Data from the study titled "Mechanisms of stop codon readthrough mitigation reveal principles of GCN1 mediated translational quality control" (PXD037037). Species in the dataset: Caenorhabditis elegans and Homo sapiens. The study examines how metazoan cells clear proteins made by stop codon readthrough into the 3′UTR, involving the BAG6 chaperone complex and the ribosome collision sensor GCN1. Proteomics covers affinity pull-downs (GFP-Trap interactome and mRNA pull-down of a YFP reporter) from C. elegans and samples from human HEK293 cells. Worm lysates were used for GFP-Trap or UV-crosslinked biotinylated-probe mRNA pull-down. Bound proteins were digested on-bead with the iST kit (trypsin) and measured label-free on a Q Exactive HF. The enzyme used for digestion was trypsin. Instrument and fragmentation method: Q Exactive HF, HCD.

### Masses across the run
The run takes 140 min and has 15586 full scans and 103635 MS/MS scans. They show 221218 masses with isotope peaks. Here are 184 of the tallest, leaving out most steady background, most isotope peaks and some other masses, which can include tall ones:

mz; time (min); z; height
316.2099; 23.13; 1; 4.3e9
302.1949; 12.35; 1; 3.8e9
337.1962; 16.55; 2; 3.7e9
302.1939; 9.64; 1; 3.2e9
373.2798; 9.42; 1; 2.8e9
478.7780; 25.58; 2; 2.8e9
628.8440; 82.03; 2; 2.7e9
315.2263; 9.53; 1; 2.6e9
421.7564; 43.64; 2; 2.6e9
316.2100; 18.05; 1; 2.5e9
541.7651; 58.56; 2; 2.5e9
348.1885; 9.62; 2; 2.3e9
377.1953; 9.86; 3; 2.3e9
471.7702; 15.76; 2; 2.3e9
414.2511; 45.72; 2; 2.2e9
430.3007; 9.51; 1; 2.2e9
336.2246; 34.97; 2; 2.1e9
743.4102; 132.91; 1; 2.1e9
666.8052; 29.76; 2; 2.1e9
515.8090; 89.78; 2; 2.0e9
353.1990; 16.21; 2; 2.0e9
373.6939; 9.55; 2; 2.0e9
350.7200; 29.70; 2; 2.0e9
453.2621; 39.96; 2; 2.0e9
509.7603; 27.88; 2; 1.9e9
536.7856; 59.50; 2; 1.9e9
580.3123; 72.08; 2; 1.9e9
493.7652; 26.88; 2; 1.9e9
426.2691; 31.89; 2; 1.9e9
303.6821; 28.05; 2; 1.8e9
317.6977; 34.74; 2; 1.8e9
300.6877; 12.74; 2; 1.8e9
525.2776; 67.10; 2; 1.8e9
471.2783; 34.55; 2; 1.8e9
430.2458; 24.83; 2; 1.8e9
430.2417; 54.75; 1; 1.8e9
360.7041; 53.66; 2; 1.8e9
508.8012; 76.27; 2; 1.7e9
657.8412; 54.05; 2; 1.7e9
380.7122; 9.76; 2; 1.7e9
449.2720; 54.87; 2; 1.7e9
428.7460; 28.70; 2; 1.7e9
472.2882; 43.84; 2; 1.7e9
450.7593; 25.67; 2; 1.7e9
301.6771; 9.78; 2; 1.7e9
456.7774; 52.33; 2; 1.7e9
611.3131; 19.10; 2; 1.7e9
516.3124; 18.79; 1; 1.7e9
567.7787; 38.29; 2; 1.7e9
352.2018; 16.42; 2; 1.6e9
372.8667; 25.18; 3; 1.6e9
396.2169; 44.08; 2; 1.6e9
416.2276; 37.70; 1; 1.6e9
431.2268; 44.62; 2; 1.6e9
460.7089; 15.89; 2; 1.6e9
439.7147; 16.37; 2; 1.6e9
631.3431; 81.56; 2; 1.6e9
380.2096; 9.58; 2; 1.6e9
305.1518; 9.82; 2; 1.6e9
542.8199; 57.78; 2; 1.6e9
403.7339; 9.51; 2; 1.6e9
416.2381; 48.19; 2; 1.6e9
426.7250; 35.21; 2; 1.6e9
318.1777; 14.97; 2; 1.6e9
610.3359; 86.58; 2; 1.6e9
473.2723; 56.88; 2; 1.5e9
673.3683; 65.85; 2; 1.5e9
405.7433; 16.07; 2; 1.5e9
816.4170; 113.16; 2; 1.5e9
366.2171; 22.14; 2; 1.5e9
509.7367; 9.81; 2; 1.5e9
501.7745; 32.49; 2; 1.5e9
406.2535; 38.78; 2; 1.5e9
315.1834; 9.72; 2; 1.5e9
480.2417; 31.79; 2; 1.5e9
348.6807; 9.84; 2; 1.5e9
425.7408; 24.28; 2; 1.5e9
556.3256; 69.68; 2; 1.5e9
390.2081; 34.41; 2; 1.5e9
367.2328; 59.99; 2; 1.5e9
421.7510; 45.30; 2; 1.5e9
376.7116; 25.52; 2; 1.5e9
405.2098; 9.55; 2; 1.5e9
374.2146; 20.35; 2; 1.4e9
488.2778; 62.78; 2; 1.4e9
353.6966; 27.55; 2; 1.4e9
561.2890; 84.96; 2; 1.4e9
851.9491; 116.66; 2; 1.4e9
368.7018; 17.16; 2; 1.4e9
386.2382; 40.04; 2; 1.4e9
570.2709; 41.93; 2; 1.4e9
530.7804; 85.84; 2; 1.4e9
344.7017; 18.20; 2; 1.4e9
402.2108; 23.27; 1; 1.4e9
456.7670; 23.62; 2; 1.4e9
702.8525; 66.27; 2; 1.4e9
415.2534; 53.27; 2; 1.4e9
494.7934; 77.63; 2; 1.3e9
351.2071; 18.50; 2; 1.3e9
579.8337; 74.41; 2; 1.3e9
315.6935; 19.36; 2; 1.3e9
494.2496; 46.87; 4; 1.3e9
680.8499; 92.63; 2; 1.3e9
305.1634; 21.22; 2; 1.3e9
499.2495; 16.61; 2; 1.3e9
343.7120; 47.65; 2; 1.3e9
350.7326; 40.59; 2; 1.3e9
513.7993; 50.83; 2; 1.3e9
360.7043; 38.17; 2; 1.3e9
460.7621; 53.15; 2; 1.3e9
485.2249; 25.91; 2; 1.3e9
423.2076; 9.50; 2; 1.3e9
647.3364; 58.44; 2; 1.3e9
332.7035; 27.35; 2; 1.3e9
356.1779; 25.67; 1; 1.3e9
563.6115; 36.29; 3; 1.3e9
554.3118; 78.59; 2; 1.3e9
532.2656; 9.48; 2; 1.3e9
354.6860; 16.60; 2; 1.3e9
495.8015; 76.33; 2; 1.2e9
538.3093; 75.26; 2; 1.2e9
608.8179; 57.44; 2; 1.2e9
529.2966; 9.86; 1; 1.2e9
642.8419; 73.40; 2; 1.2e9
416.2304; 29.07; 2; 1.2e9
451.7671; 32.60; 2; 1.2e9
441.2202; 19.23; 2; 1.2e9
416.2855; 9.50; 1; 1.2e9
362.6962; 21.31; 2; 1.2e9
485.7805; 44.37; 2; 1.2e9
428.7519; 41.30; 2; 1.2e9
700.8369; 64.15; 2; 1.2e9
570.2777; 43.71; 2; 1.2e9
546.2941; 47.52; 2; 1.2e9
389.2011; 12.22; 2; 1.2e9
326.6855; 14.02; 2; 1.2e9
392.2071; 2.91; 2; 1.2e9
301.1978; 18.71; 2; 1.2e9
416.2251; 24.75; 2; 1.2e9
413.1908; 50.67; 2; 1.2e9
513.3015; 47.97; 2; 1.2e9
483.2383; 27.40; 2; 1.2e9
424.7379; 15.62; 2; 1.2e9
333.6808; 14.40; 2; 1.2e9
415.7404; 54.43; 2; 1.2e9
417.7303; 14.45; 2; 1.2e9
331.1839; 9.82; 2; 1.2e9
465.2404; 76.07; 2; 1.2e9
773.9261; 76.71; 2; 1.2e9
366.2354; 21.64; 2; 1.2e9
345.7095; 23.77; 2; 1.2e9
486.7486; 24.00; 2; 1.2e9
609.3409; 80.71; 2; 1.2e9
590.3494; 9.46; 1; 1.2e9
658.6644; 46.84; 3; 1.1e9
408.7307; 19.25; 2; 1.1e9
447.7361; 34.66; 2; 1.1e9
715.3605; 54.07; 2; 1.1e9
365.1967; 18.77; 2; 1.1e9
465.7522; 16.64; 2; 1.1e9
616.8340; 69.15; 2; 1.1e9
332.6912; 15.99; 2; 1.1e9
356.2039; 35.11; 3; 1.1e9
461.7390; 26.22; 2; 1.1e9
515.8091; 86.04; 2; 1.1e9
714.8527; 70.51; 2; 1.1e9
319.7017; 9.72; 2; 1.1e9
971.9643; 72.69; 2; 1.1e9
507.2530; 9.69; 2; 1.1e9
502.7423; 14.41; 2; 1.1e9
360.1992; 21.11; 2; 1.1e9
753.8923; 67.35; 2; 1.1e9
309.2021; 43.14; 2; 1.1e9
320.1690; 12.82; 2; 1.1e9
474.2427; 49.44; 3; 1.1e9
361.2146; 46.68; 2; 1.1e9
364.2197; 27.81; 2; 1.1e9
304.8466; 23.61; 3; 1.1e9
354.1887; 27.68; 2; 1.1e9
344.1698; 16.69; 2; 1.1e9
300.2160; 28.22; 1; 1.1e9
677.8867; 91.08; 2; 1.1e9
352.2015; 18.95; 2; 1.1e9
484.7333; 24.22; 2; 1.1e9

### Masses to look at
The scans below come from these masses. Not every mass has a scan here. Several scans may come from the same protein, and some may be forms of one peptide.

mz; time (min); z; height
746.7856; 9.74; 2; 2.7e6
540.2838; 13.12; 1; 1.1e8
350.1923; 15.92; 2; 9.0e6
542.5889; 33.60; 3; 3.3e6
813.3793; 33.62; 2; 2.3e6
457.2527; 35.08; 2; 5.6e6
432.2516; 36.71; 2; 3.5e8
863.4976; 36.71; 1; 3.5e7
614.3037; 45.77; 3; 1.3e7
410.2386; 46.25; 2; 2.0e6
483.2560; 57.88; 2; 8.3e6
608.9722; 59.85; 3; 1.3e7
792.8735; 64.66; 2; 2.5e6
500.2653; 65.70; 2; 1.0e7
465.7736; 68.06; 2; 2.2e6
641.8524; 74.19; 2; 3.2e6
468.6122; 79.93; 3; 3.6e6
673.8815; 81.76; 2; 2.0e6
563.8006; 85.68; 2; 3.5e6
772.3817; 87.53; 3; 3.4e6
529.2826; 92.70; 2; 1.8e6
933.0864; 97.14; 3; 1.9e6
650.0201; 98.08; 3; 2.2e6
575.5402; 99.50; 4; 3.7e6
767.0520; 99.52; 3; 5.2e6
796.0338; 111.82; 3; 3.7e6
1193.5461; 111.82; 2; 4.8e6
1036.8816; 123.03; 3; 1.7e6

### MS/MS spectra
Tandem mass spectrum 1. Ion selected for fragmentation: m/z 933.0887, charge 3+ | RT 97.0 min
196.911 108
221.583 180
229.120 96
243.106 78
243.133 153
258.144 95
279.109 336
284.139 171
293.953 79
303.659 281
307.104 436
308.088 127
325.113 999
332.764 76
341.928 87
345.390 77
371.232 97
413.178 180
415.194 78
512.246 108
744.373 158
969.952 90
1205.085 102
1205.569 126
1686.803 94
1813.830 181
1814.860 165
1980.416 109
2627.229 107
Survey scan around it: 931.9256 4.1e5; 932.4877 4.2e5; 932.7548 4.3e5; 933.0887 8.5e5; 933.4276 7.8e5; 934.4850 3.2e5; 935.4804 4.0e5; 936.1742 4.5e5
Sequence: not identified

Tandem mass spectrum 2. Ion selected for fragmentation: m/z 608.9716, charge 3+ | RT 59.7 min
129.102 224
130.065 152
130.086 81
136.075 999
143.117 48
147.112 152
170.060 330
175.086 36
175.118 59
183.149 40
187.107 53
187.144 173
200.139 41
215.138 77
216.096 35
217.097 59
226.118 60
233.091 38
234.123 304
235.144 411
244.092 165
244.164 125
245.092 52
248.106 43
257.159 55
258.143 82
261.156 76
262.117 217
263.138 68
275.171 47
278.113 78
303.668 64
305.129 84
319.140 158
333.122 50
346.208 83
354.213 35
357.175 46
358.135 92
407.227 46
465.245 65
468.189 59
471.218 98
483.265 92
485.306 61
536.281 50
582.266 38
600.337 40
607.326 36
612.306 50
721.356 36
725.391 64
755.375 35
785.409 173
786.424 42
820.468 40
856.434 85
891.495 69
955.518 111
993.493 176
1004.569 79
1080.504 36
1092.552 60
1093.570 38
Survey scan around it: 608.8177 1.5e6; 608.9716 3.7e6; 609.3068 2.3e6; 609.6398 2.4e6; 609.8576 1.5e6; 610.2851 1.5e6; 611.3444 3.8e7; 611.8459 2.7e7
Sequence: VYNENLVHMIEHAQK
Reliability: confident, 99%
Could also be: none in contention
Protein: Pre-mRNA-splicing factor SPF27 (BCAS2, O75934, Homo sapiens)
Fragment assignments: 129.102: y1-H2O, 130.086: y1-NH3, 136.075: imm Y, 147.112: y1, 235.144: a2, 257.159: y2-H2O, 258.143: y2-NH3, 263.138: b2, 275.171: y2, 346.208: y3, 357.175: internal ENL, 358.135: internal NEN, 471.218: internal NENL, 483.265: y4, 612.306: y5, 725.391: y6, 856.434: y7, 993.493: y8, 1092.552: y9

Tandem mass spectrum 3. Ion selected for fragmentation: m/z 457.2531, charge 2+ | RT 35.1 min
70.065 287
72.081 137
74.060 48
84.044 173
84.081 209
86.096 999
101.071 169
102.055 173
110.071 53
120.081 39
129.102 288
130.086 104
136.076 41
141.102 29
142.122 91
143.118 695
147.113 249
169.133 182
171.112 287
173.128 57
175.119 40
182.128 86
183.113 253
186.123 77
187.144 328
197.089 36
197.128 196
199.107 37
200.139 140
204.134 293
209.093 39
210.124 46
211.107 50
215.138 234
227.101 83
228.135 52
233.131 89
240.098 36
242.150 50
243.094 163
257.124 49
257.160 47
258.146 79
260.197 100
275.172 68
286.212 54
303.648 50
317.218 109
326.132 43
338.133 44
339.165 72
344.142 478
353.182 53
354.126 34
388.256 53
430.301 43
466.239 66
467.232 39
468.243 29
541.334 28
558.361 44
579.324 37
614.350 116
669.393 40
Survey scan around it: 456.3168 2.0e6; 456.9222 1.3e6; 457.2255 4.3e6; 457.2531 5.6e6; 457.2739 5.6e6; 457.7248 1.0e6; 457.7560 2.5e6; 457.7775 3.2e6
Sequence: GLEPEIQK
Reliability: leaning, 80%
Could also be: none in contention
Protein: Centrosomal protein of 131 kDa (CEP131, Q9UPN4, Homo sapiens), if the peptide is right
Fragment assignments: 70.065: imm P, 84.044: imm E-H2O, 84.081: imm K-NH3, 86.096: imm L/I, 101.071: imm Q, 102.055: imm E, 129.102: y1-H2O, 130.086: y1-NH3, 143.118: a2, 147.113: y1, 171.112: b2, 257.160: y2-H2O, 258.146: y2-NH3, 275.172: y2, 388.256: y3, 468.243: internal PEIQ, 614.350: y5

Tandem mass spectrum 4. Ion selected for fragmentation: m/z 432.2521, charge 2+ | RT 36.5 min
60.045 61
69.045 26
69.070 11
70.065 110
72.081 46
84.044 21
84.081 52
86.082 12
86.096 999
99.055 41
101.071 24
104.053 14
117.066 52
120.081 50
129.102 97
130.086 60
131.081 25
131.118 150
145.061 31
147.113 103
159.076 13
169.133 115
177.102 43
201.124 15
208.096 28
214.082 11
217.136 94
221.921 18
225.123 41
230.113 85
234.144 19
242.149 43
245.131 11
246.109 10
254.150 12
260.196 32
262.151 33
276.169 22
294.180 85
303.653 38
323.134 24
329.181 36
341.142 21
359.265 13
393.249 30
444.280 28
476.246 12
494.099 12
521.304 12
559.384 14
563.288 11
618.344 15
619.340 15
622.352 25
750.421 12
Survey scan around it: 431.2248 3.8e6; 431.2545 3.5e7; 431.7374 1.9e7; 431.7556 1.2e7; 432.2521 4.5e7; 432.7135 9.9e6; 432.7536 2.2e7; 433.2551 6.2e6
Sequence: LQTQVFK
Reliability: confident, 99%
Could also be: none in contention
Protein: Small ribosomal subunit protein uS4 (RPS9, P46781, Homo sapiens) (or a close relative)
Fragment assignments: 72.081: imm V, 84.044: imm Q-NH3, 84.081: imm K-NH3, 86.096: imm L/I, 101.071: imm Q, 120.081: imm F, 129.102: y1-H2O, 130.086: y1-NH3, 147.113: y1, 225.123: b2-NH3, 230.113: internal QT, 242.149: b2, 276.169: y2-H2O, 294.180: y2, 329.181: internal TQV, 393.249: y3, 476.246: internal TQVF, 521.304: y4, 622.352: y5

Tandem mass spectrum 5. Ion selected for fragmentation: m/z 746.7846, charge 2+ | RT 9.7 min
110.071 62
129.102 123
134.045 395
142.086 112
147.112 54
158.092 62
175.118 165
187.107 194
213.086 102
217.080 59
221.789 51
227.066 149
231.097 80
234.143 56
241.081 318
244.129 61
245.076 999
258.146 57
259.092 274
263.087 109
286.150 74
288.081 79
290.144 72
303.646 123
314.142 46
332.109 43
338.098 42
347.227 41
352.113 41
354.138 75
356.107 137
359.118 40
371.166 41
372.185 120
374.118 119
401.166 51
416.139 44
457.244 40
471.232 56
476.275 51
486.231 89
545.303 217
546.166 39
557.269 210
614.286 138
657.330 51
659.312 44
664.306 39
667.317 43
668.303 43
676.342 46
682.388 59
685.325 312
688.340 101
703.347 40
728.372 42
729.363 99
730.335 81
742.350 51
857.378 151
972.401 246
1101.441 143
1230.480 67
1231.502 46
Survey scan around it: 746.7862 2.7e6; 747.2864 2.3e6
Sequence: K[Carboxymethyl]GQGGAGAGDDEEED
Reliability: leaning, 75%
Could also be: none in contention
Protein: Small ribosomal subunit protein uS4 (RPS9, P46781, Homo sapiens), if the peptide is right
Fragment assignments: 134.045: y1, 231.097: internal EE-CO, 241.081: internal EE-H2O, 244.129: b2, 245.076: y2-H2O, 259.092: internal EE, 263.087: y2, 288.081: internal GDD, 359.118: internal AGDD, 372.185: b3, 374.118: y3-H2O, 486.231: b5, 557.269: b6, 614.286: b7, 657.330: a8, 667.317: b8-H2O, 668.303: b8-NH3, 685.325: b8, 742.350: b9, 857.378: b10, 972.401: b11, 1101.441: b12, 1230.480: b13

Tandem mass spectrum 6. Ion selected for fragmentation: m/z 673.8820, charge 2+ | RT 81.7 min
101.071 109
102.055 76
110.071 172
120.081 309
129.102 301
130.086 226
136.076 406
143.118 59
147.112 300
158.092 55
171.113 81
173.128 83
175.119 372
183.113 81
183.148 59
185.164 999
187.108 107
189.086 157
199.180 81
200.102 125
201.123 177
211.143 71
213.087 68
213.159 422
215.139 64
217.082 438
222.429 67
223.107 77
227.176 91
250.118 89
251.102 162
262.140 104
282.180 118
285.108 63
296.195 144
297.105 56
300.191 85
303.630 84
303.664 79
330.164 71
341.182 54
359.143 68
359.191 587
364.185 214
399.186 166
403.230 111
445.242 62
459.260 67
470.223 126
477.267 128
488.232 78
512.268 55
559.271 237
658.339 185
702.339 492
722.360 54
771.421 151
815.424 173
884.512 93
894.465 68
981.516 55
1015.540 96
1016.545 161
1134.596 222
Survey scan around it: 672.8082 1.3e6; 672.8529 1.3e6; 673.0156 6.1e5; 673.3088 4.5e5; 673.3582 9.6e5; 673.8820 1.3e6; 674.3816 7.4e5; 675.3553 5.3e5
Sequence: IVSYLLVAEPDK
Reliability: confident, 99%
Could also be: none in contention
Protein: Steroid hormone receptor ERR2 (ESRRB, O95718, Homo sapiens)
Fragment assignments: 102.055: imm E, 129.102: y1-H2O, 130.086: y1-NH3, 136.076: imm Y, 143.118: internal VA-CO, 147.112: y1, 171.113: internal VA, 185.164: a2, 187.108: internal VS, 199.180: internal LL-CO, 213.087: internal PD, 213.159: b2, 223.107: internal SY-CO, 227.176: internal LL, 251.102: internal SY, 262.140: y2, 282.180: b3-H2O, 300.191: b3, 341.182: y3-H2O, 359.191: y3, 364.185: internal SYL, 445.242: b4-H2O, 470.223: y4-H2O, 477.267: internal SYLL, 488.232: y4, 559.271: y5, 658.339: y6, 771.421: y7, 884.512: y8, 1134.596: y10
Likely interfering peptide: SEISLLPSDIDR, charge 2, m/z 672.85; its peaks: 175.119: y1, 217.082: b2, 330.164: b3, 403.230: y3, 702.339: y6, 815.424: y7, 1015.540: y9

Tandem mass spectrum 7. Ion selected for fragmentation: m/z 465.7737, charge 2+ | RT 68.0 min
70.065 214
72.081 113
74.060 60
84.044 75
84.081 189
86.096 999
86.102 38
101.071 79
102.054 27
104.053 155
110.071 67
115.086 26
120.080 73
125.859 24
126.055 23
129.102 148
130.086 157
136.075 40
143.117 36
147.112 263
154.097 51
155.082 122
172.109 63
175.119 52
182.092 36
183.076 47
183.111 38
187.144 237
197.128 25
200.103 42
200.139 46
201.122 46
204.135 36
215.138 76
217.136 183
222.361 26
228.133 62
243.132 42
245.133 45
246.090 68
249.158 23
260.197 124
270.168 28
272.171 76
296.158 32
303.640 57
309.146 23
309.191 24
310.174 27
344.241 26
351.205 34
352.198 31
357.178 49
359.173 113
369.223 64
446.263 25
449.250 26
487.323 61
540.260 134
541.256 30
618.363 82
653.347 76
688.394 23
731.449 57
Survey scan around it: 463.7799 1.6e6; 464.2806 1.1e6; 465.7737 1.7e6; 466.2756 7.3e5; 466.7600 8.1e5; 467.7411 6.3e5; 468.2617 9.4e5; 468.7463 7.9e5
Sequence: QALMNILK
Reliability: confident, 99%
Could also be: none in contention
Protein: Ribitol-5-phosphate xylosyltransferase 1 (RXYLT1, Q9Y2B1, Homo sapiens)
Fragment assignments: 84.044: imm Q-NH3, 84.081: imm K-NH3, 86.096: imm L/I, 101.071: a1, 104.053: imm M, 129.102: y1-H2O, 130.086: y1-NH3, 147.112: y1, 172.109: a2, 182.092: b2-H2O, 183.076: b2-NH3, 200.103: b2, 200.139: internal NI-CO, 217.136: internal LM-CO, 228.133: internal NI, 245.133: internal LM, 246.090: internal MN, 260.197: y2, 296.158: b3-NH3, 359.173: internal LMN, 487.323: y4, 540.260: b5-H2O, 618.363: y5, 653.347: b6-H2O, 731.449: y6

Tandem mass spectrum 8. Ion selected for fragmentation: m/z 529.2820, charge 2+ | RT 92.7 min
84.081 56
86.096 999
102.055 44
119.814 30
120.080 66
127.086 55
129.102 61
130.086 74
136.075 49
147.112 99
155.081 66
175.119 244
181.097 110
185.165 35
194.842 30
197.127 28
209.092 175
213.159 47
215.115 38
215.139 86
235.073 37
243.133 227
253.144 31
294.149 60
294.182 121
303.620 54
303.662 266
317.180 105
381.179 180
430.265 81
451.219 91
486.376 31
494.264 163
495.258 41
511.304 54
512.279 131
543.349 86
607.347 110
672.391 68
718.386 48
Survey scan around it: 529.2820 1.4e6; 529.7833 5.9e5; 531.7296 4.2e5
Sequence: [Gln->pyro-Glu]-QPIELLSM[Oxidation]K
Reliability: confident, 99%
Could also be: none in contention
Protein: Pre-mRNA-splicing factor SPF27 (BCAS2, O75934, Homo sapiens)
Fragment assignments: 84.081: imm K-NH3, 86.096: imm L/I, 102.055: imm E, 129.102: y1-H2O, 130.086: y1-NH3, 147.112: y1, 181.097: a2, 209.092: b2, 215.139: internal IE-CO, 235.073: internal SM[Oxidation], 243.133: internal IE, 294.149: y2, 294.182: a3, 317.180: y3-CH4SO, 381.179: y3, 430.265: y4-CH4SO, 451.219: b4, 494.264: y4, 543.349: y5-CH4SO, 607.347: y5, 672.391: y6-CH4SO, 718.386: y6-H2O

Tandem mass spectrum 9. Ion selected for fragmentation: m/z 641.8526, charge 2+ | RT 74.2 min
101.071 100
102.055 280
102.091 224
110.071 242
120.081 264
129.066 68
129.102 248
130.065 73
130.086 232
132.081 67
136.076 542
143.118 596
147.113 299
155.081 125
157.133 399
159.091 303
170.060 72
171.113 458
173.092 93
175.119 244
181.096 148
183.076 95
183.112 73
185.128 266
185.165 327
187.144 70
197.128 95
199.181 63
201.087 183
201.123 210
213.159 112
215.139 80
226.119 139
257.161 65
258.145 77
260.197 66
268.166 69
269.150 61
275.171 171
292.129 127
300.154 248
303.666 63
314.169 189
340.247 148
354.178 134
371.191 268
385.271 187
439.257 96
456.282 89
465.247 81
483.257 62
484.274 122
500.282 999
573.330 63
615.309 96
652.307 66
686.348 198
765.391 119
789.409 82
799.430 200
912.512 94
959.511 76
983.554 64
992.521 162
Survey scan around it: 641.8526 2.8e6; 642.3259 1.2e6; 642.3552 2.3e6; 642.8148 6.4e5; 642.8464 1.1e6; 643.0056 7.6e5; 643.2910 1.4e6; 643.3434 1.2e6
Sequence: GLEALLADPQQK
Reliability: confident, 99%
Could also be: none in contention
Protein: Nucleolar protein 11 (NOL11, Q9H8H0, Homo sapiens)
Fragment assignments: 101.071: imm Q, 102.055: imm E, 129.102: y1-H2O, 130.086: y1-NH3, 143.118: a2, 147.113: y1, 171.113: b2, 257.161: y2-H2O, 258.145: y2-NH3, 275.171: y2, 300.154: b3, 314.169: internal LEA, 354.178: internal PQQ, 371.191: b4, 456.282: a5, 483.257: y4-NH3, 484.274: b5, 500.282: y4, 615.309: y5, 686.348: y6, 799.430: y7, 912.512: y8, 983.554: y9

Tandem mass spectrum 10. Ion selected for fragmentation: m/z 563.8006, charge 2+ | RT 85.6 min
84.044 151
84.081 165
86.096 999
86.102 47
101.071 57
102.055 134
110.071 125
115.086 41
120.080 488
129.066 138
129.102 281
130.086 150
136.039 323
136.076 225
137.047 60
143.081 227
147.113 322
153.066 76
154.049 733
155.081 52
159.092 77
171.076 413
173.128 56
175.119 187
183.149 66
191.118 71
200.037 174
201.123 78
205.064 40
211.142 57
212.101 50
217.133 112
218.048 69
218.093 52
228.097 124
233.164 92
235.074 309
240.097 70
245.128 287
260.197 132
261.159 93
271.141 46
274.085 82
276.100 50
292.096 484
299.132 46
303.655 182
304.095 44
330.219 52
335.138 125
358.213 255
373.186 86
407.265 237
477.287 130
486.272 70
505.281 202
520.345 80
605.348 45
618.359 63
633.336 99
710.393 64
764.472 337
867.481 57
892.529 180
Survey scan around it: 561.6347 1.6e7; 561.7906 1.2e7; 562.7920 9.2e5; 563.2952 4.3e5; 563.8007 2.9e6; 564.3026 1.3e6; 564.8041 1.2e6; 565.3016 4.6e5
Sequence: SM[Oxidation]GAPFIFIK
Reliability: confident, 99%
Could also be: none in contention
Protein: Ribitol-5-phosphate xylosyltransferase 1 (RXYLT1, Q9Y2B1, Homo sapiens)
Fragment assignments: 84.081: imm K-NH3, 86.096: imm L/I, 120.080: imm F, 129.102: y1-H2O, 130.086: y1-NH3, 147.113: y1, 171.076: b2-CH4SO, 228.097: b3-CH4SO, 235.074: b2, 260.197: y2, 274.085: b3-H2O, 276.100: internal M[Oxidation]GA, 292.096: b3, 358.213: internal PFI, 373.186: internal GAPF, 407.265: y3, 505.281: internal PFIF, 520.345: y4, 764.472: y6, 892.529: y8

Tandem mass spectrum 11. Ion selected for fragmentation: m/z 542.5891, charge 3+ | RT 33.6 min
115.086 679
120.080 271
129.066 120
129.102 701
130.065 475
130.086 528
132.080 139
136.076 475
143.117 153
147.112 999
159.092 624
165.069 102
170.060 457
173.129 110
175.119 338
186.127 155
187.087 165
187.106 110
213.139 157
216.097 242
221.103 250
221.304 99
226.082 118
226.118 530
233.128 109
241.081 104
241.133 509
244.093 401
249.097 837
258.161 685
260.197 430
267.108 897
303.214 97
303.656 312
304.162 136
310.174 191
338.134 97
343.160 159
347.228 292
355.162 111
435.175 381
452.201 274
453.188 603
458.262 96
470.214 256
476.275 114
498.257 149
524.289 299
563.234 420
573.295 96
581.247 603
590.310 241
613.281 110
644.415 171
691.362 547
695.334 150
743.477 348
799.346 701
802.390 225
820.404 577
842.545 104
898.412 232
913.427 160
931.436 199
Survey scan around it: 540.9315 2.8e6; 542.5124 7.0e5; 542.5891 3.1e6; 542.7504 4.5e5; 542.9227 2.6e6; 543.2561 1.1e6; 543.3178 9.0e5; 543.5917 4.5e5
Sequence: EHWQPQETNESLK
Reliability: confident, 99%
Could also be: none in contention
Protein: Ribitol-5-phosphate xylosyltransferase 1 (RXYLT1, Q9Y2B1, Homo sapiens)
Fragment assignments: 129.102: y1-H2O, 130.086: y1-NH3, 147.112: y1, 159.092: imm W, 216.097: internal TN, 226.082: internal NE-H2O, 226.118: internal QP, 244.093: internal NE, 249.097: b2-H2O, 260.197: y2, 267.108: b2, 347.228: y3, 355.162: internal PQE, 435.175: b3-H2O, 452.201: internal HWQ, 453.188: b3, 458.262: y4-H2O, 476.275: y4, 563.234: b4-H2O, 581.247: b4, 590.310: y5, 691.362: y6, 802.390: y7-H2O, 820.404: y7, 931.436: y8-NH3

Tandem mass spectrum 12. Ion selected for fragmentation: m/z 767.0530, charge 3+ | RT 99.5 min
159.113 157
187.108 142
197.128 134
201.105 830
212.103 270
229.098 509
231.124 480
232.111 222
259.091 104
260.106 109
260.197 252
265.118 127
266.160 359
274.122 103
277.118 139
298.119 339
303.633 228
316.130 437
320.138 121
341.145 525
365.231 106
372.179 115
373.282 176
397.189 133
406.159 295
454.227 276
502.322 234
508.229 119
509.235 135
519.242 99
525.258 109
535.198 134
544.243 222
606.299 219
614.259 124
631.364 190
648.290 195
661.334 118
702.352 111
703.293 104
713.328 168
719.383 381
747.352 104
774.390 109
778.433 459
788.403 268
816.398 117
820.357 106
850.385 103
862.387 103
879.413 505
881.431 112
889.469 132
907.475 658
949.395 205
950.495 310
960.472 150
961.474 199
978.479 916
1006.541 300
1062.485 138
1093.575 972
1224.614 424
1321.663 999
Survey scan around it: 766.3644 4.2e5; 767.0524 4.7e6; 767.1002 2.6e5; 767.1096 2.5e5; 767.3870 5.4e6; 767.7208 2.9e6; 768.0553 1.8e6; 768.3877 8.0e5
Sequence: KHPNEIC[Carbamidomethyl]VPMSVEFEELLK
Reliability: confident, 99%
Could also be: none in contention
Protein: Splicing factor 3A subunit 3 (SF3A3, Q12874, Homo sapiens)
Fragment assignments: 159.113: internal SV-CO, 187.108: internal SV, 197.128: internal VP, 201.105: internal PM-CO, 212.103: internal PN, 229.098: internal PM, 232.111: internal C[Carbamidomethyl]V-CO, 259.091: internal EE, 260.106: internal C[Carbamidomethyl]V, 260.197: y2, 266.160: b2, 274.122: internal IC[Carbamidomethyl], 277.118: internal EF, 298.119: internal PMS-H2O, 316.130: internal PMS, 341.145: internal PNE, 373.282: y3, 406.159: internal EFE, 454.227: internal PNEI, 502.322: y4, 519.242: internal FEEL, 535.198: internal EFEE, 544.243: internal PMSVE, 606.299: b5, 614.259: internal PNEIC[Carbamidomethyl], 631.364: y5, 661.334: y11²⁺, 702.352: b6-NH3, 713.328: internal PNEIC[Carbamidomethyl]V, 719.383: b6, 778.433: y6, 862.387: b7-NH3, 879.413: b7, 889.469: y7-H2O, 907.475: y7, 960.472: b8-H2O, 978.479: b8, 1006.541: y8, 1093.575: y9, 1224.614: y10, 1321.663: y11

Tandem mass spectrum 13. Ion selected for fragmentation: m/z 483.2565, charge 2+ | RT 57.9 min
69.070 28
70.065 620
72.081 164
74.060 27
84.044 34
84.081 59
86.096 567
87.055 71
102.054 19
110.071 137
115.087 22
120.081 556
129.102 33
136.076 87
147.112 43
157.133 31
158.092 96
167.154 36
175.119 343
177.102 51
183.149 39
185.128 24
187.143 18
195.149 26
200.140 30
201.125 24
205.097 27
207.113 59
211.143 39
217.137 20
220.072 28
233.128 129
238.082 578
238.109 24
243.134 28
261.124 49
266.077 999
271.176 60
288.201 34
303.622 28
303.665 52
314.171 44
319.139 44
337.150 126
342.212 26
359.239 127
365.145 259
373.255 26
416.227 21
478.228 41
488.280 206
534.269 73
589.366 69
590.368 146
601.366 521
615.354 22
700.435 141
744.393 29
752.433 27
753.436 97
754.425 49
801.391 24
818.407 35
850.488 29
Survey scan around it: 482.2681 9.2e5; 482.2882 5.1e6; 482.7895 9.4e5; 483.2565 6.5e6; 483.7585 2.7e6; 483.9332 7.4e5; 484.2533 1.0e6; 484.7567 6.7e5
Sequence: GGYSIEALR
Reliability: confident, 99%
Could also be: none in contention
Protein: Cathepsin B-like cysteine proteinase 3 (cpr-3, P43507, Caenorhabditis elegans)
Fragment assignments: 84.044: imm E-H2O, 86.096: imm L/I, 87.055: a2, 102.054: imm E, 136.076: imm Y, 158.092: y1-NH3, 175.119: y1, 271.176: y2-NH3, 288.201: y2, 314.171: internal IEA, 337.150: a4, 342.212: y3-NH3, 359.239: y3, 365.145: b4, 478.228: b5, 488.280: y4, 601.366: y5

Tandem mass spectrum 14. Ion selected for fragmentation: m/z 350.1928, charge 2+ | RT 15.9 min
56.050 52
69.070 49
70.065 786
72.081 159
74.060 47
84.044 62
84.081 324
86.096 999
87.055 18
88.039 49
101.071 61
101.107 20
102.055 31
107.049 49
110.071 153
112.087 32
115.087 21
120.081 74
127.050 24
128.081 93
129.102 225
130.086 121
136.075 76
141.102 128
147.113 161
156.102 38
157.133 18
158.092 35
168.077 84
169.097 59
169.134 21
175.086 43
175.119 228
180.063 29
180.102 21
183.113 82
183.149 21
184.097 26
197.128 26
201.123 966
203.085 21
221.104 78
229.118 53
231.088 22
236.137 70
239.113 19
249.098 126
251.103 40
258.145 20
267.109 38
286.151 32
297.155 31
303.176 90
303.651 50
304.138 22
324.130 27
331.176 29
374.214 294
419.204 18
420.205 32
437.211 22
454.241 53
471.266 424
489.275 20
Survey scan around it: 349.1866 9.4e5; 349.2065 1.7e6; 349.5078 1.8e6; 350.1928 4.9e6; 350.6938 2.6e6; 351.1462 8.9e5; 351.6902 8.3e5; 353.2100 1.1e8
Sequence: EVPAAGR
Reliability: fairly confident, 85%
Could also be: none in contention
Protein: RNA polymerase II subunit A C-terminal domain phosphatase (CTDP1, Q9Y5B0, Homo sapiens)
Fragment assignments: 70.065: imm P, 72.081: imm V, 84.044: imm E-H2O, 102.055: a1, 112.087: imm R-NH3, 141.102: internal PA-CO, 158.092: y1-NH3, 169.097: internal PA, 169.134: internal VP-CO, 175.119: y1, 197.128: internal VP, 201.123: a2, 229.118: b2, 236.137: y5²⁺, 286.151: y3-NH3, 297.155: internal PAAG, 303.176: y3, 374.214: y4, 454.241: y5-NH3, 471.266: y5

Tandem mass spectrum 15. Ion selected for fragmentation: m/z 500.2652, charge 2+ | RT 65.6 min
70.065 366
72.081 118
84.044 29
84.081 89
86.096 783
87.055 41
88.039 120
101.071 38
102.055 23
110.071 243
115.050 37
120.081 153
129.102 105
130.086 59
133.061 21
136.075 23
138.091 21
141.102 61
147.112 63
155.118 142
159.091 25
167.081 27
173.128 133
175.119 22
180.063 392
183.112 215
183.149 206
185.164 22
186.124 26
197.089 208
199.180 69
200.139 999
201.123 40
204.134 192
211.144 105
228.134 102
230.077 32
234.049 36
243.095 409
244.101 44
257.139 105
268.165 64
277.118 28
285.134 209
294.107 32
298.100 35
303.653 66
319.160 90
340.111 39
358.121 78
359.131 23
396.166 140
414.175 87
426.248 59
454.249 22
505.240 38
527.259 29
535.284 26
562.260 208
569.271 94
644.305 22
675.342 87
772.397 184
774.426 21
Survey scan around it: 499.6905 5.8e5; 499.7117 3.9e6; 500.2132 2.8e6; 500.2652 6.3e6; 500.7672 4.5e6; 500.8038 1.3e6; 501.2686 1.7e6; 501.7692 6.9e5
Sequence: NLPLGWDGK
Reliability: confident, 99%
Could also be: none in contention
Protein: Splicing factor 3A subunit 3 (SF3A3, Q12874, Homo sapiens)
Fragment assignments: 70.065: imm P, 84.081: imm K-NH3, 86.096: imm L/I, 87.055: a1, 88.039: imm D, 129.102: y1-H2O, 130.086: y1-NH3, 147.112: y1, 159.091: imm W, 183.149: internal LP-CO, 186.124: y2-H2O, 200.139: a2, 204.134: y2, 211.144: internal LP, 228.134: b2, 268.165: internal PLG, 319.160: y3, 359.131: internal GWD, 505.240: y4, 562.260: y5, 569.271: internal PLGWD, 675.342: y6, 772.397: y7

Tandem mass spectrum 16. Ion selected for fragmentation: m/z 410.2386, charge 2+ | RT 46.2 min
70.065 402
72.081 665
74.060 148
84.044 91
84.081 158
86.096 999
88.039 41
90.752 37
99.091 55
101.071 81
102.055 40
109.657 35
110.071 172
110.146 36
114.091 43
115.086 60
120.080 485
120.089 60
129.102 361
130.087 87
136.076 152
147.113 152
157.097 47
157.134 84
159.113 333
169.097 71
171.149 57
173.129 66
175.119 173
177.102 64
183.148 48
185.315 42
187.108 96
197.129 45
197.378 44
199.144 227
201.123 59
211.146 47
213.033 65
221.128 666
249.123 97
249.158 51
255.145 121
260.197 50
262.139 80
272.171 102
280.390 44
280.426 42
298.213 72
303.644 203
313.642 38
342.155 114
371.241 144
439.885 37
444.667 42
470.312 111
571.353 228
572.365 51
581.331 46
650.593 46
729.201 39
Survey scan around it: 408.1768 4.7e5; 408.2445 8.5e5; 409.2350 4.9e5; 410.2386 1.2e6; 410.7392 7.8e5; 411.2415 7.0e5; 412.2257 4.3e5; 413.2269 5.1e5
Sequence: TFTVVPR
Reliability: confident, 99%
Could also be: none in contention
Protein: TM2 domain-containing protein 3 (TM2D3, Q9BRN9, Homo sapiens)
Fragment assignments: 70.065: imm P, 72.081: imm V, 74.060: a1, 120.080: imm F, 171.149: internal VV-CO, 173.129: internal TV-CO, 175.119: y1, 197.129: internal VP, 199.144: internal VV, 201.123: internal TV, 221.128: a2, 249.123: b2, 255.145: y2-NH3, 272.171: y2, 371.241: y3, 470.312: y4, 571.353: y5

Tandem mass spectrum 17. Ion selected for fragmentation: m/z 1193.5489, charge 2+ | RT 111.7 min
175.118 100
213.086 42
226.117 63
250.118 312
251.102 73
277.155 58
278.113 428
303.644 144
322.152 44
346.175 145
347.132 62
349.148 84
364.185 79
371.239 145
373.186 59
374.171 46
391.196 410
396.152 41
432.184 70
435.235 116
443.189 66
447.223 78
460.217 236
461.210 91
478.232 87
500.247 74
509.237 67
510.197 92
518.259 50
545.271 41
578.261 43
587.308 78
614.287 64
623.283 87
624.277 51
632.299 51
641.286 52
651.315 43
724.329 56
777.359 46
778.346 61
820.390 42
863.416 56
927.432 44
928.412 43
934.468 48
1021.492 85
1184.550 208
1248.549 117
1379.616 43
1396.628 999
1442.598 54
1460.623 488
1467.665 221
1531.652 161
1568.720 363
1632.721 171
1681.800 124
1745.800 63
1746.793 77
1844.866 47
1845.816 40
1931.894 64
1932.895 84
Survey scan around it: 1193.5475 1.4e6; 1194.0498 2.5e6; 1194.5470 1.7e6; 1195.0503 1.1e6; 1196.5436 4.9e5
Sequence: NYLSYLTAPDYSAFETDIM[Oxidation]R
Reliability: confident, 99%
Could also be: none in contention
Protein: Pre-mRNA-splicing factor SPF27 (BCAS2, O75934, Homo sapiens)
Fragment assignments: 175.118: y1, 213.086: internal PD, 250.118: a2, 251.102: internal SY, 277.155: internal YL, 278.113: b2, 322.152: y2, 346.175: internal YLS-H2O, 364.185: internal YLS, 371.239: y3-CH4SO, 373.186: b3-H2O, 374.171: b3-NH3, 391.196: b3, 435.235: y3, 460.217: b4-H2O, 461.210: b4-NH3, 478.232: b4, 587.308: y5-CH4SO, 623.283: b5-H2O, 624.277: b5-NH3, 641.286: b5, 651.315: y5, 927.432: y7, 1021.492: y9-CH4SO, 1184.550: parent-H2O²⁺, 1248.549: y10, 1396.628: y12-CH4SO, 1442.598: y12-H2O, 1460.623: y12, 1467.665: y13-CH4SO, 1531.652: y13, 1568.720: y14-CH4SO, 1632.721: y14, 1681.800: y15-CH4SO, 1745.800: y15, 1746.793: y15 isotope, 1844.866: y16-CH4SO, 1931.894: y17-CH4SO, 1932.895: y17-CH4SO isotope

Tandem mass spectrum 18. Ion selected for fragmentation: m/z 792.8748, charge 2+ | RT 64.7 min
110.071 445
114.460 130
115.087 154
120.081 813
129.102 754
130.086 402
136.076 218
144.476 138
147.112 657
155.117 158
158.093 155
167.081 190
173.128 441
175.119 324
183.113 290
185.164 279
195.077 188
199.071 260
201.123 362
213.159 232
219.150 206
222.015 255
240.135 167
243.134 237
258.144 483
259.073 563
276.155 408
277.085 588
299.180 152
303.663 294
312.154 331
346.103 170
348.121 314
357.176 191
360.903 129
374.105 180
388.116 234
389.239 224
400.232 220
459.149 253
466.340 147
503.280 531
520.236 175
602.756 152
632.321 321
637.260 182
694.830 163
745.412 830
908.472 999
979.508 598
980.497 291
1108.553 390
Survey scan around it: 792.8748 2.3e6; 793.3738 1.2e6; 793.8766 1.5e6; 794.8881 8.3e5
Sequence: LSEM[Oxidation]EAYLENIEK
Reliability: confident, 99%
Could also be: none in contention
Protein: U3 small nucleolar ribonucleoprotein protein MPP10 (MPHOSPH10, O00566, Homo sapiens)
Fragment assignments: 129.102: y1-H2O, 130.086: y1-NH3, 136.076: imm Y, 147.112: y1, 173.128: a2, 183.113: b2-H2O, 201.123: b2, 243.134: internal LE, 258.144: y2-H2O, 259.073: internal EM[Oxidation]-H2O, 276.155: y2, 277.085: internal EM[Oxidation], 312.154: b3-H2O, 348.121: internal M[Oxidation]EA, 357.176: internal LEN, 389.239: y3, 503.280: y4, 520.236: internal YLEN, 632.321: y5, 745.412: y6, 908.472: y7, 979.508: y8, 1108.553: y9

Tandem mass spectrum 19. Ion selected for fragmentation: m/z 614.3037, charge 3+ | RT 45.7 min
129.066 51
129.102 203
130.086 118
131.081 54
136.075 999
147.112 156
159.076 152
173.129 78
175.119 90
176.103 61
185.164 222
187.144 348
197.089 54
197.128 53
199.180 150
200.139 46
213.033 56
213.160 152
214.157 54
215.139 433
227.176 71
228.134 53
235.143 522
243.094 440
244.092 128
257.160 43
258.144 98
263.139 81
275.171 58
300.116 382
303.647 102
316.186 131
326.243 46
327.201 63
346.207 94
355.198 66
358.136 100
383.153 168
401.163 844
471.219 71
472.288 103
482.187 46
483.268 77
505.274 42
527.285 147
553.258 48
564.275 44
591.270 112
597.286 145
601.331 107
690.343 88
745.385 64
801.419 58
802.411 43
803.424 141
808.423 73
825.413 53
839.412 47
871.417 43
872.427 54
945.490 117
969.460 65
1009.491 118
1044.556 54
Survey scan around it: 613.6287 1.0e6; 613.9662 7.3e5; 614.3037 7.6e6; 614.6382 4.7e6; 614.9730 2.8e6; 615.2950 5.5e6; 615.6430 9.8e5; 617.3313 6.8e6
Against scan 2, this peptide measures about 16.00 Da heavier. The peaks in common include that scan's b2, y1, y2, y3 and y4. Moved by the same mass: scan 2's y7 to 872.427, y8 to 1009.491.
Sequence: VYNENLVHM[Oxidation]IEHAQK
Reliability: confident, 99%
Could also be: none in contention
Protein: Pre-mRNA-splicing factor SPF27 (BCAS2, O75934, Homo sapiens)
Fragment assignments: 129.102: y1-H2O, 130.086: y1-NH3, 136.075: imm Y, 147.112: y1, 235.143: a2, 257.160: y2-H2O, 258.144: y2-NH3, 263.139: b2, 275.171: y2, 327.201: internal NLV, 346.207: y3, 358.136: internal NEN, 471.219: internal NENL, 483.268: y4, 808.423: y7-CH4SO, 871.417: y14²⁺, 872.427: y7, 945.490: y8-CH4SO, 1009.491: y8, 1044.556: y9-CH4SO

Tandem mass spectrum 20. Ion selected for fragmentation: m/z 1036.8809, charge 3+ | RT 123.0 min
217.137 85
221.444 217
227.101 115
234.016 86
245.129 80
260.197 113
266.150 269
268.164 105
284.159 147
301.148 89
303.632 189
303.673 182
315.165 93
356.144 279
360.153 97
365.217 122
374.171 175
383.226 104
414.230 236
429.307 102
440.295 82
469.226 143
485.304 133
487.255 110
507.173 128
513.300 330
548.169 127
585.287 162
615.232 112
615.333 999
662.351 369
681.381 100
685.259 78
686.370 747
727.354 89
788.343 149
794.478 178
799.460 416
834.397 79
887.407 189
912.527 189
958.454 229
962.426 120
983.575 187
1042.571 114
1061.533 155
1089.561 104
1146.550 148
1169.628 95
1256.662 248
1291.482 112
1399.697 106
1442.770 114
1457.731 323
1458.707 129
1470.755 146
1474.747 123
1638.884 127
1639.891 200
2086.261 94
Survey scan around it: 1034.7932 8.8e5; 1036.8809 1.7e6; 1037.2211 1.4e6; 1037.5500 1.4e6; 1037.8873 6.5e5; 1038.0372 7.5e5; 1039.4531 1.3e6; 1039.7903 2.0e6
Sequence: VVSNLPAITM[Oxidation]EEVAPVSVSDAALLAPEEIK
Reliability: confident, 99%
Could also be: none in contention
Protein: U3 small nucleolar ribonucleoprotein protein MPP10 (MPHOSPH10, O00566, Homo sapiens)
Fragment assignments: 227.101: internal PE, 260.197: y2, 266.150: internal PVS-H2O, 268.164: b3-H2O, 284.159: internal PVS, 301.148: internal VSN, 315.165: internal SNL, 356.144: internal PEE, 383.226: internal PAIT, 469.226: internal PEEI, 485.304: a5, 507.173: internal TM[Oxidation]EE, 513.300: b5, 585.287: internal PVSVSD, 615.333: y5, 681.381: b7, 686.370: y6, 794.478: b8, 799.460: y7, 912.527: y8, 983.575: y9, 1042.571: b10, 1169.628: y11, 1256.662: y12, 1399.697: b13, 1442.770: y14, 1470.755: b14, 1638.884: y16, 1639.891: y16 isotope

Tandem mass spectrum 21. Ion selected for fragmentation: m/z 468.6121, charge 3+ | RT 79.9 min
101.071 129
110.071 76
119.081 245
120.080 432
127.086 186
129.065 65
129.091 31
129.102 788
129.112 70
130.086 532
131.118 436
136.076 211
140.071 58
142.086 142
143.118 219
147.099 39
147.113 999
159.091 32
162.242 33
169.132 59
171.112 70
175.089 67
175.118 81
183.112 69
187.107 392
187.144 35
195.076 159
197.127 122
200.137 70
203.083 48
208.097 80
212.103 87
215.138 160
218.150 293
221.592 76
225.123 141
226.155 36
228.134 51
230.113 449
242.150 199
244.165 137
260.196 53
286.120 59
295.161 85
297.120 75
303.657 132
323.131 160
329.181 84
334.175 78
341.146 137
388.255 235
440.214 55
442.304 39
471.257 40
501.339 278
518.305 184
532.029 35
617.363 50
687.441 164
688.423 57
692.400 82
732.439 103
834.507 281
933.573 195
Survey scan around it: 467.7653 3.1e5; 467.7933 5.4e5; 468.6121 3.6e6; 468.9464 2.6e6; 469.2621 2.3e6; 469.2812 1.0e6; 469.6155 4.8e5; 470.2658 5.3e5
Against scan 4, the neutral mass is about 540.32 Da heavier. The peaks in common include that scan's b2 and y1. Moved by the same mass: that scan's y2 to 834.507 (y7 here), y3 to 933.573 (y8 here).
Sequence: LQTQVFK[Carboxymethyl]LGLAK
Reliability: leaning, 75%
Could also be: none in contention
Protein: Small ribosomal subunit protein uS4 (RPS9, P46781, Homo sapiens) (or a close relative), if the peptide is right
Fragment assignments: 101.071: imm Q, 120.080: imm F, 129.102: y1-H2O, 130.086: y1-NH3, 147.113: y1, 200.137: y2-H2O, 218.150: y2, 225.123: b2-NH3, 242.150: b2, 329.181: internal TQV, 388.255: y4, 471.257: b4, 501.339: y5, 687.441: y6, 834.507: y7, 933.573: y8

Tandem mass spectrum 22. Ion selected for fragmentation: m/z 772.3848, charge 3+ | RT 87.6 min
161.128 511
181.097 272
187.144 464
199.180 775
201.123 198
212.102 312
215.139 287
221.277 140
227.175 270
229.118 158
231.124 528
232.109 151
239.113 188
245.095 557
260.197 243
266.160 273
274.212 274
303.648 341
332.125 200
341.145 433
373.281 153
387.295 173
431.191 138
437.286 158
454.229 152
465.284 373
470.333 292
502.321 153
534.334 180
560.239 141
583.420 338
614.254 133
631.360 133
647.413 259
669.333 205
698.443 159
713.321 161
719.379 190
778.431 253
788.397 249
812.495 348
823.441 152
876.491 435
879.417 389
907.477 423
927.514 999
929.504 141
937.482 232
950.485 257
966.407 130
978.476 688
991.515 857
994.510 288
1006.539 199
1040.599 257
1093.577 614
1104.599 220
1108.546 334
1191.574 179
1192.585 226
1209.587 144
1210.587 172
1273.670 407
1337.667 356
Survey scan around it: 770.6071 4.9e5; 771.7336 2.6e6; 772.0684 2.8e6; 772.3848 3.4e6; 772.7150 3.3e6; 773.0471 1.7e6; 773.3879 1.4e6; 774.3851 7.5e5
Compared with scan 12, the neutral mass is about 16.00 Da heavier. Recurring here: scan 12's y2, y3, y4, y5, y6, y7, y8 and y9. Shifted by that mass, divided by the ion's charge: scan 12's y11 to 1337.667, y11²⁺ to 669.333.
Sequence: KHPNEIC[Carbamidomethyl]VPM[Oxidation]SVEFEELLK
Reliability: confident, 99%
Could also be: none in contention
Protein: Splicing factor 3A subunit 3 (SF3A3, Q12874, Homo sapiens)
Fragment assignments: 187.144: y3²⁺, 260.197: y2, 266.160: b2, 303.648: b5²⁺, 332.125: internal PM[Oxidation]S, 341.145: internal PNE, 373.281: y3, 431.191: internal VPM[Oxidation]S, 454.229: internal PNEI, 502.321: y4, 560.239: internal PM[Oxidation]SVE, 614.254: internal PNEIC[Carbamidomethyl], 631.360: y5, 669.333: y11²⁺, 713.321: internal PNEIC[Carbamidomethyl]V, 719.379: b6, 778.431: y6, 879.417: b7, 907.477: y7, 950.485: a8, 978.476: b8, 1006.539: y8, 1093.577: y9, 1273.670: y11-CH4SO, 1337.667: y11

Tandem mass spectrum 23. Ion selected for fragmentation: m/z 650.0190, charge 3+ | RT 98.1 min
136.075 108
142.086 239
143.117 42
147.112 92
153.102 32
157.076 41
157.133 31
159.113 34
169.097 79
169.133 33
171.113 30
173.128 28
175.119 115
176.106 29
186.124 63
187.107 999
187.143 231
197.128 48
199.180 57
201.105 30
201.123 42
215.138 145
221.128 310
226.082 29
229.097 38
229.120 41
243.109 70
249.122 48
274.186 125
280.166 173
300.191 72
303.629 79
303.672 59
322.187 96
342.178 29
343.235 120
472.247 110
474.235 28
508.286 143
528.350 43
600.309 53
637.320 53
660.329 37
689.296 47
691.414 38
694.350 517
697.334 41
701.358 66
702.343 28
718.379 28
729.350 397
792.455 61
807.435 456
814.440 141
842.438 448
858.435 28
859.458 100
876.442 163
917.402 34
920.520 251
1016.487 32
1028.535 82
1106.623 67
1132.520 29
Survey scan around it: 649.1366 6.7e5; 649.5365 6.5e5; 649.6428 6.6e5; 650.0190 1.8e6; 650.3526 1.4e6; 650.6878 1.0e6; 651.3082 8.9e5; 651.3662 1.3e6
Sequence: SRLDQELK[Carboxymethyl]LIGEYGLR
Reliability: leaning, 75%
Could also be: none in contention
Protein: Small ribosomal subunit protein uS4 (RPS9, P46781, Homo sapiens), if the peptide is right
Fragment assignments: 136.075: imm Y, 175.119: y1, 472.247: b4, 508.286: y4, 600.309: b5, 694.350: y6, 701.358: a6, 729.350: b6, 807.435: y7, 814.440: a7, 842.438: b7, 920.520: y8, 1028.535: b8, 1106.623: y9

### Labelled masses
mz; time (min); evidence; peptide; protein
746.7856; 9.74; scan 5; K[Carboxymethyl]GQGGAGAGDDEEED (uncertain); RPS9, if the peptide is right
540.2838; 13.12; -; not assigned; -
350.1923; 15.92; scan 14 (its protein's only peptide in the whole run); EVPAAGR; CTDP1 (rests on one peptide)
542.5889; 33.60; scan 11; EHWQPQETNESLK; RXYLT1
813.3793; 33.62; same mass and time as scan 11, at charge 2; EHWQPQETNESLK; RXYLT1
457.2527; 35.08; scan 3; GLEPEIQK (uncertain); CEP131, if the peptide is right
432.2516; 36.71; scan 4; LQTQVFK; RPS9 (or a close relative)
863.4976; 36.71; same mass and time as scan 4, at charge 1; LQTQVFK; RPS9 (or a close relative)
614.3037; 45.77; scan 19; VYNENLVHM[Oxidation]IEHAQK; BCAS2
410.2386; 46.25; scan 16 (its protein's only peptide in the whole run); TFTVVPR; TM2D3 (rests on one peptide)
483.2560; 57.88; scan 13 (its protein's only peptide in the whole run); GGYSIEALR; cpr-3 (rests on one peptide)
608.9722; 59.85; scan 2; VYNENLVHMIEHAQK; BCAS2
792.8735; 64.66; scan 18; LSEM[Oxidation]EAYLENIEK; MPHOSPH10
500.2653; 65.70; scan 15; NLPLGWDGK; SF3A3
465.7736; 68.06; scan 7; QALMNILK; RXYLT1
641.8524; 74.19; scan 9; GLEALLADPQQK; NOL11
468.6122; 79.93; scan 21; LQTQVFK[Carboxymethyl]LGLAK (uncertain); RPS9 (or a close relative), if the peptide is right
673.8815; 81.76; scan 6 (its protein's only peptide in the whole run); IVSYLLVAEPDK; ESRRB (rests on one peptide)
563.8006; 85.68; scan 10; SM[Oxidation]GAPFIFIK; RXYLT1
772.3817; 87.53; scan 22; KHPNEIC[Carbamidomethyl]VPM[Oxidation]SVEFEELLK; SF3A3
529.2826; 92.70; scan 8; [Gln->pyro-Glu]-QPIELLSM[Oxidation]K; BCAS2
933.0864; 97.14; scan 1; not assigned; -
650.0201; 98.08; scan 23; SRLDQELK[Carboxymethyl]LIGEYGLR (uncertain); RPS9, if the peptide is right
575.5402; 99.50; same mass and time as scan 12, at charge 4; KHPNEIC[Carbamidomethyl]VPMSVEFEELLK; SF3A3
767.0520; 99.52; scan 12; KHPNEIC[Carbamidomethyl]VPMSVEFEELLK; SF3A3
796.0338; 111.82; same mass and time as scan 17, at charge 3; NYLSYLTAPDYSAFETDIM[Oxidation]R; BCAS2
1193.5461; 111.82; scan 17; NYLSYLTAPDYSAFETDIM[Oxidation]R; BCAS2
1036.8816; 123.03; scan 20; VVSNLPAITM[Oxidation]EEVAPVSVSDAALLAPEEIK; MPHOSPH10

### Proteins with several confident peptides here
- Scans 2, 8, 17 and 19: 3 peptides of Pre-mRNA-splicing factor SPF27 (BCAS2, O75934, Homo sapiens). These scans cover residues 48-67, 77-85 and 137-151 of its 225 residues.
- Scans 7, 10 and 11: 3 peptides of Ribitol-5-phosphate xylosyltransferase 1 (RXYLT1, Q9Y2B1, Homo sapiens). These scans cover residues 283-290, 304-316 and 378-387 of its 443 residues.
- Scans 12, 15 and 22: 2 peptides of Splicing factor 3A subunit 3 (SF3A3, Q12874, Homo sapiens). These scans cover residues 97-115 and 382-390 of its 501 residues.
- Scans 18 and 20: 2 peptides of U3 small nucleolar ribonucleoprotein protein MPP10 (MPHOSPH10, O00566, Homo sapiens). These scans cover residues 207-219 and 526-555 of its 681 residues.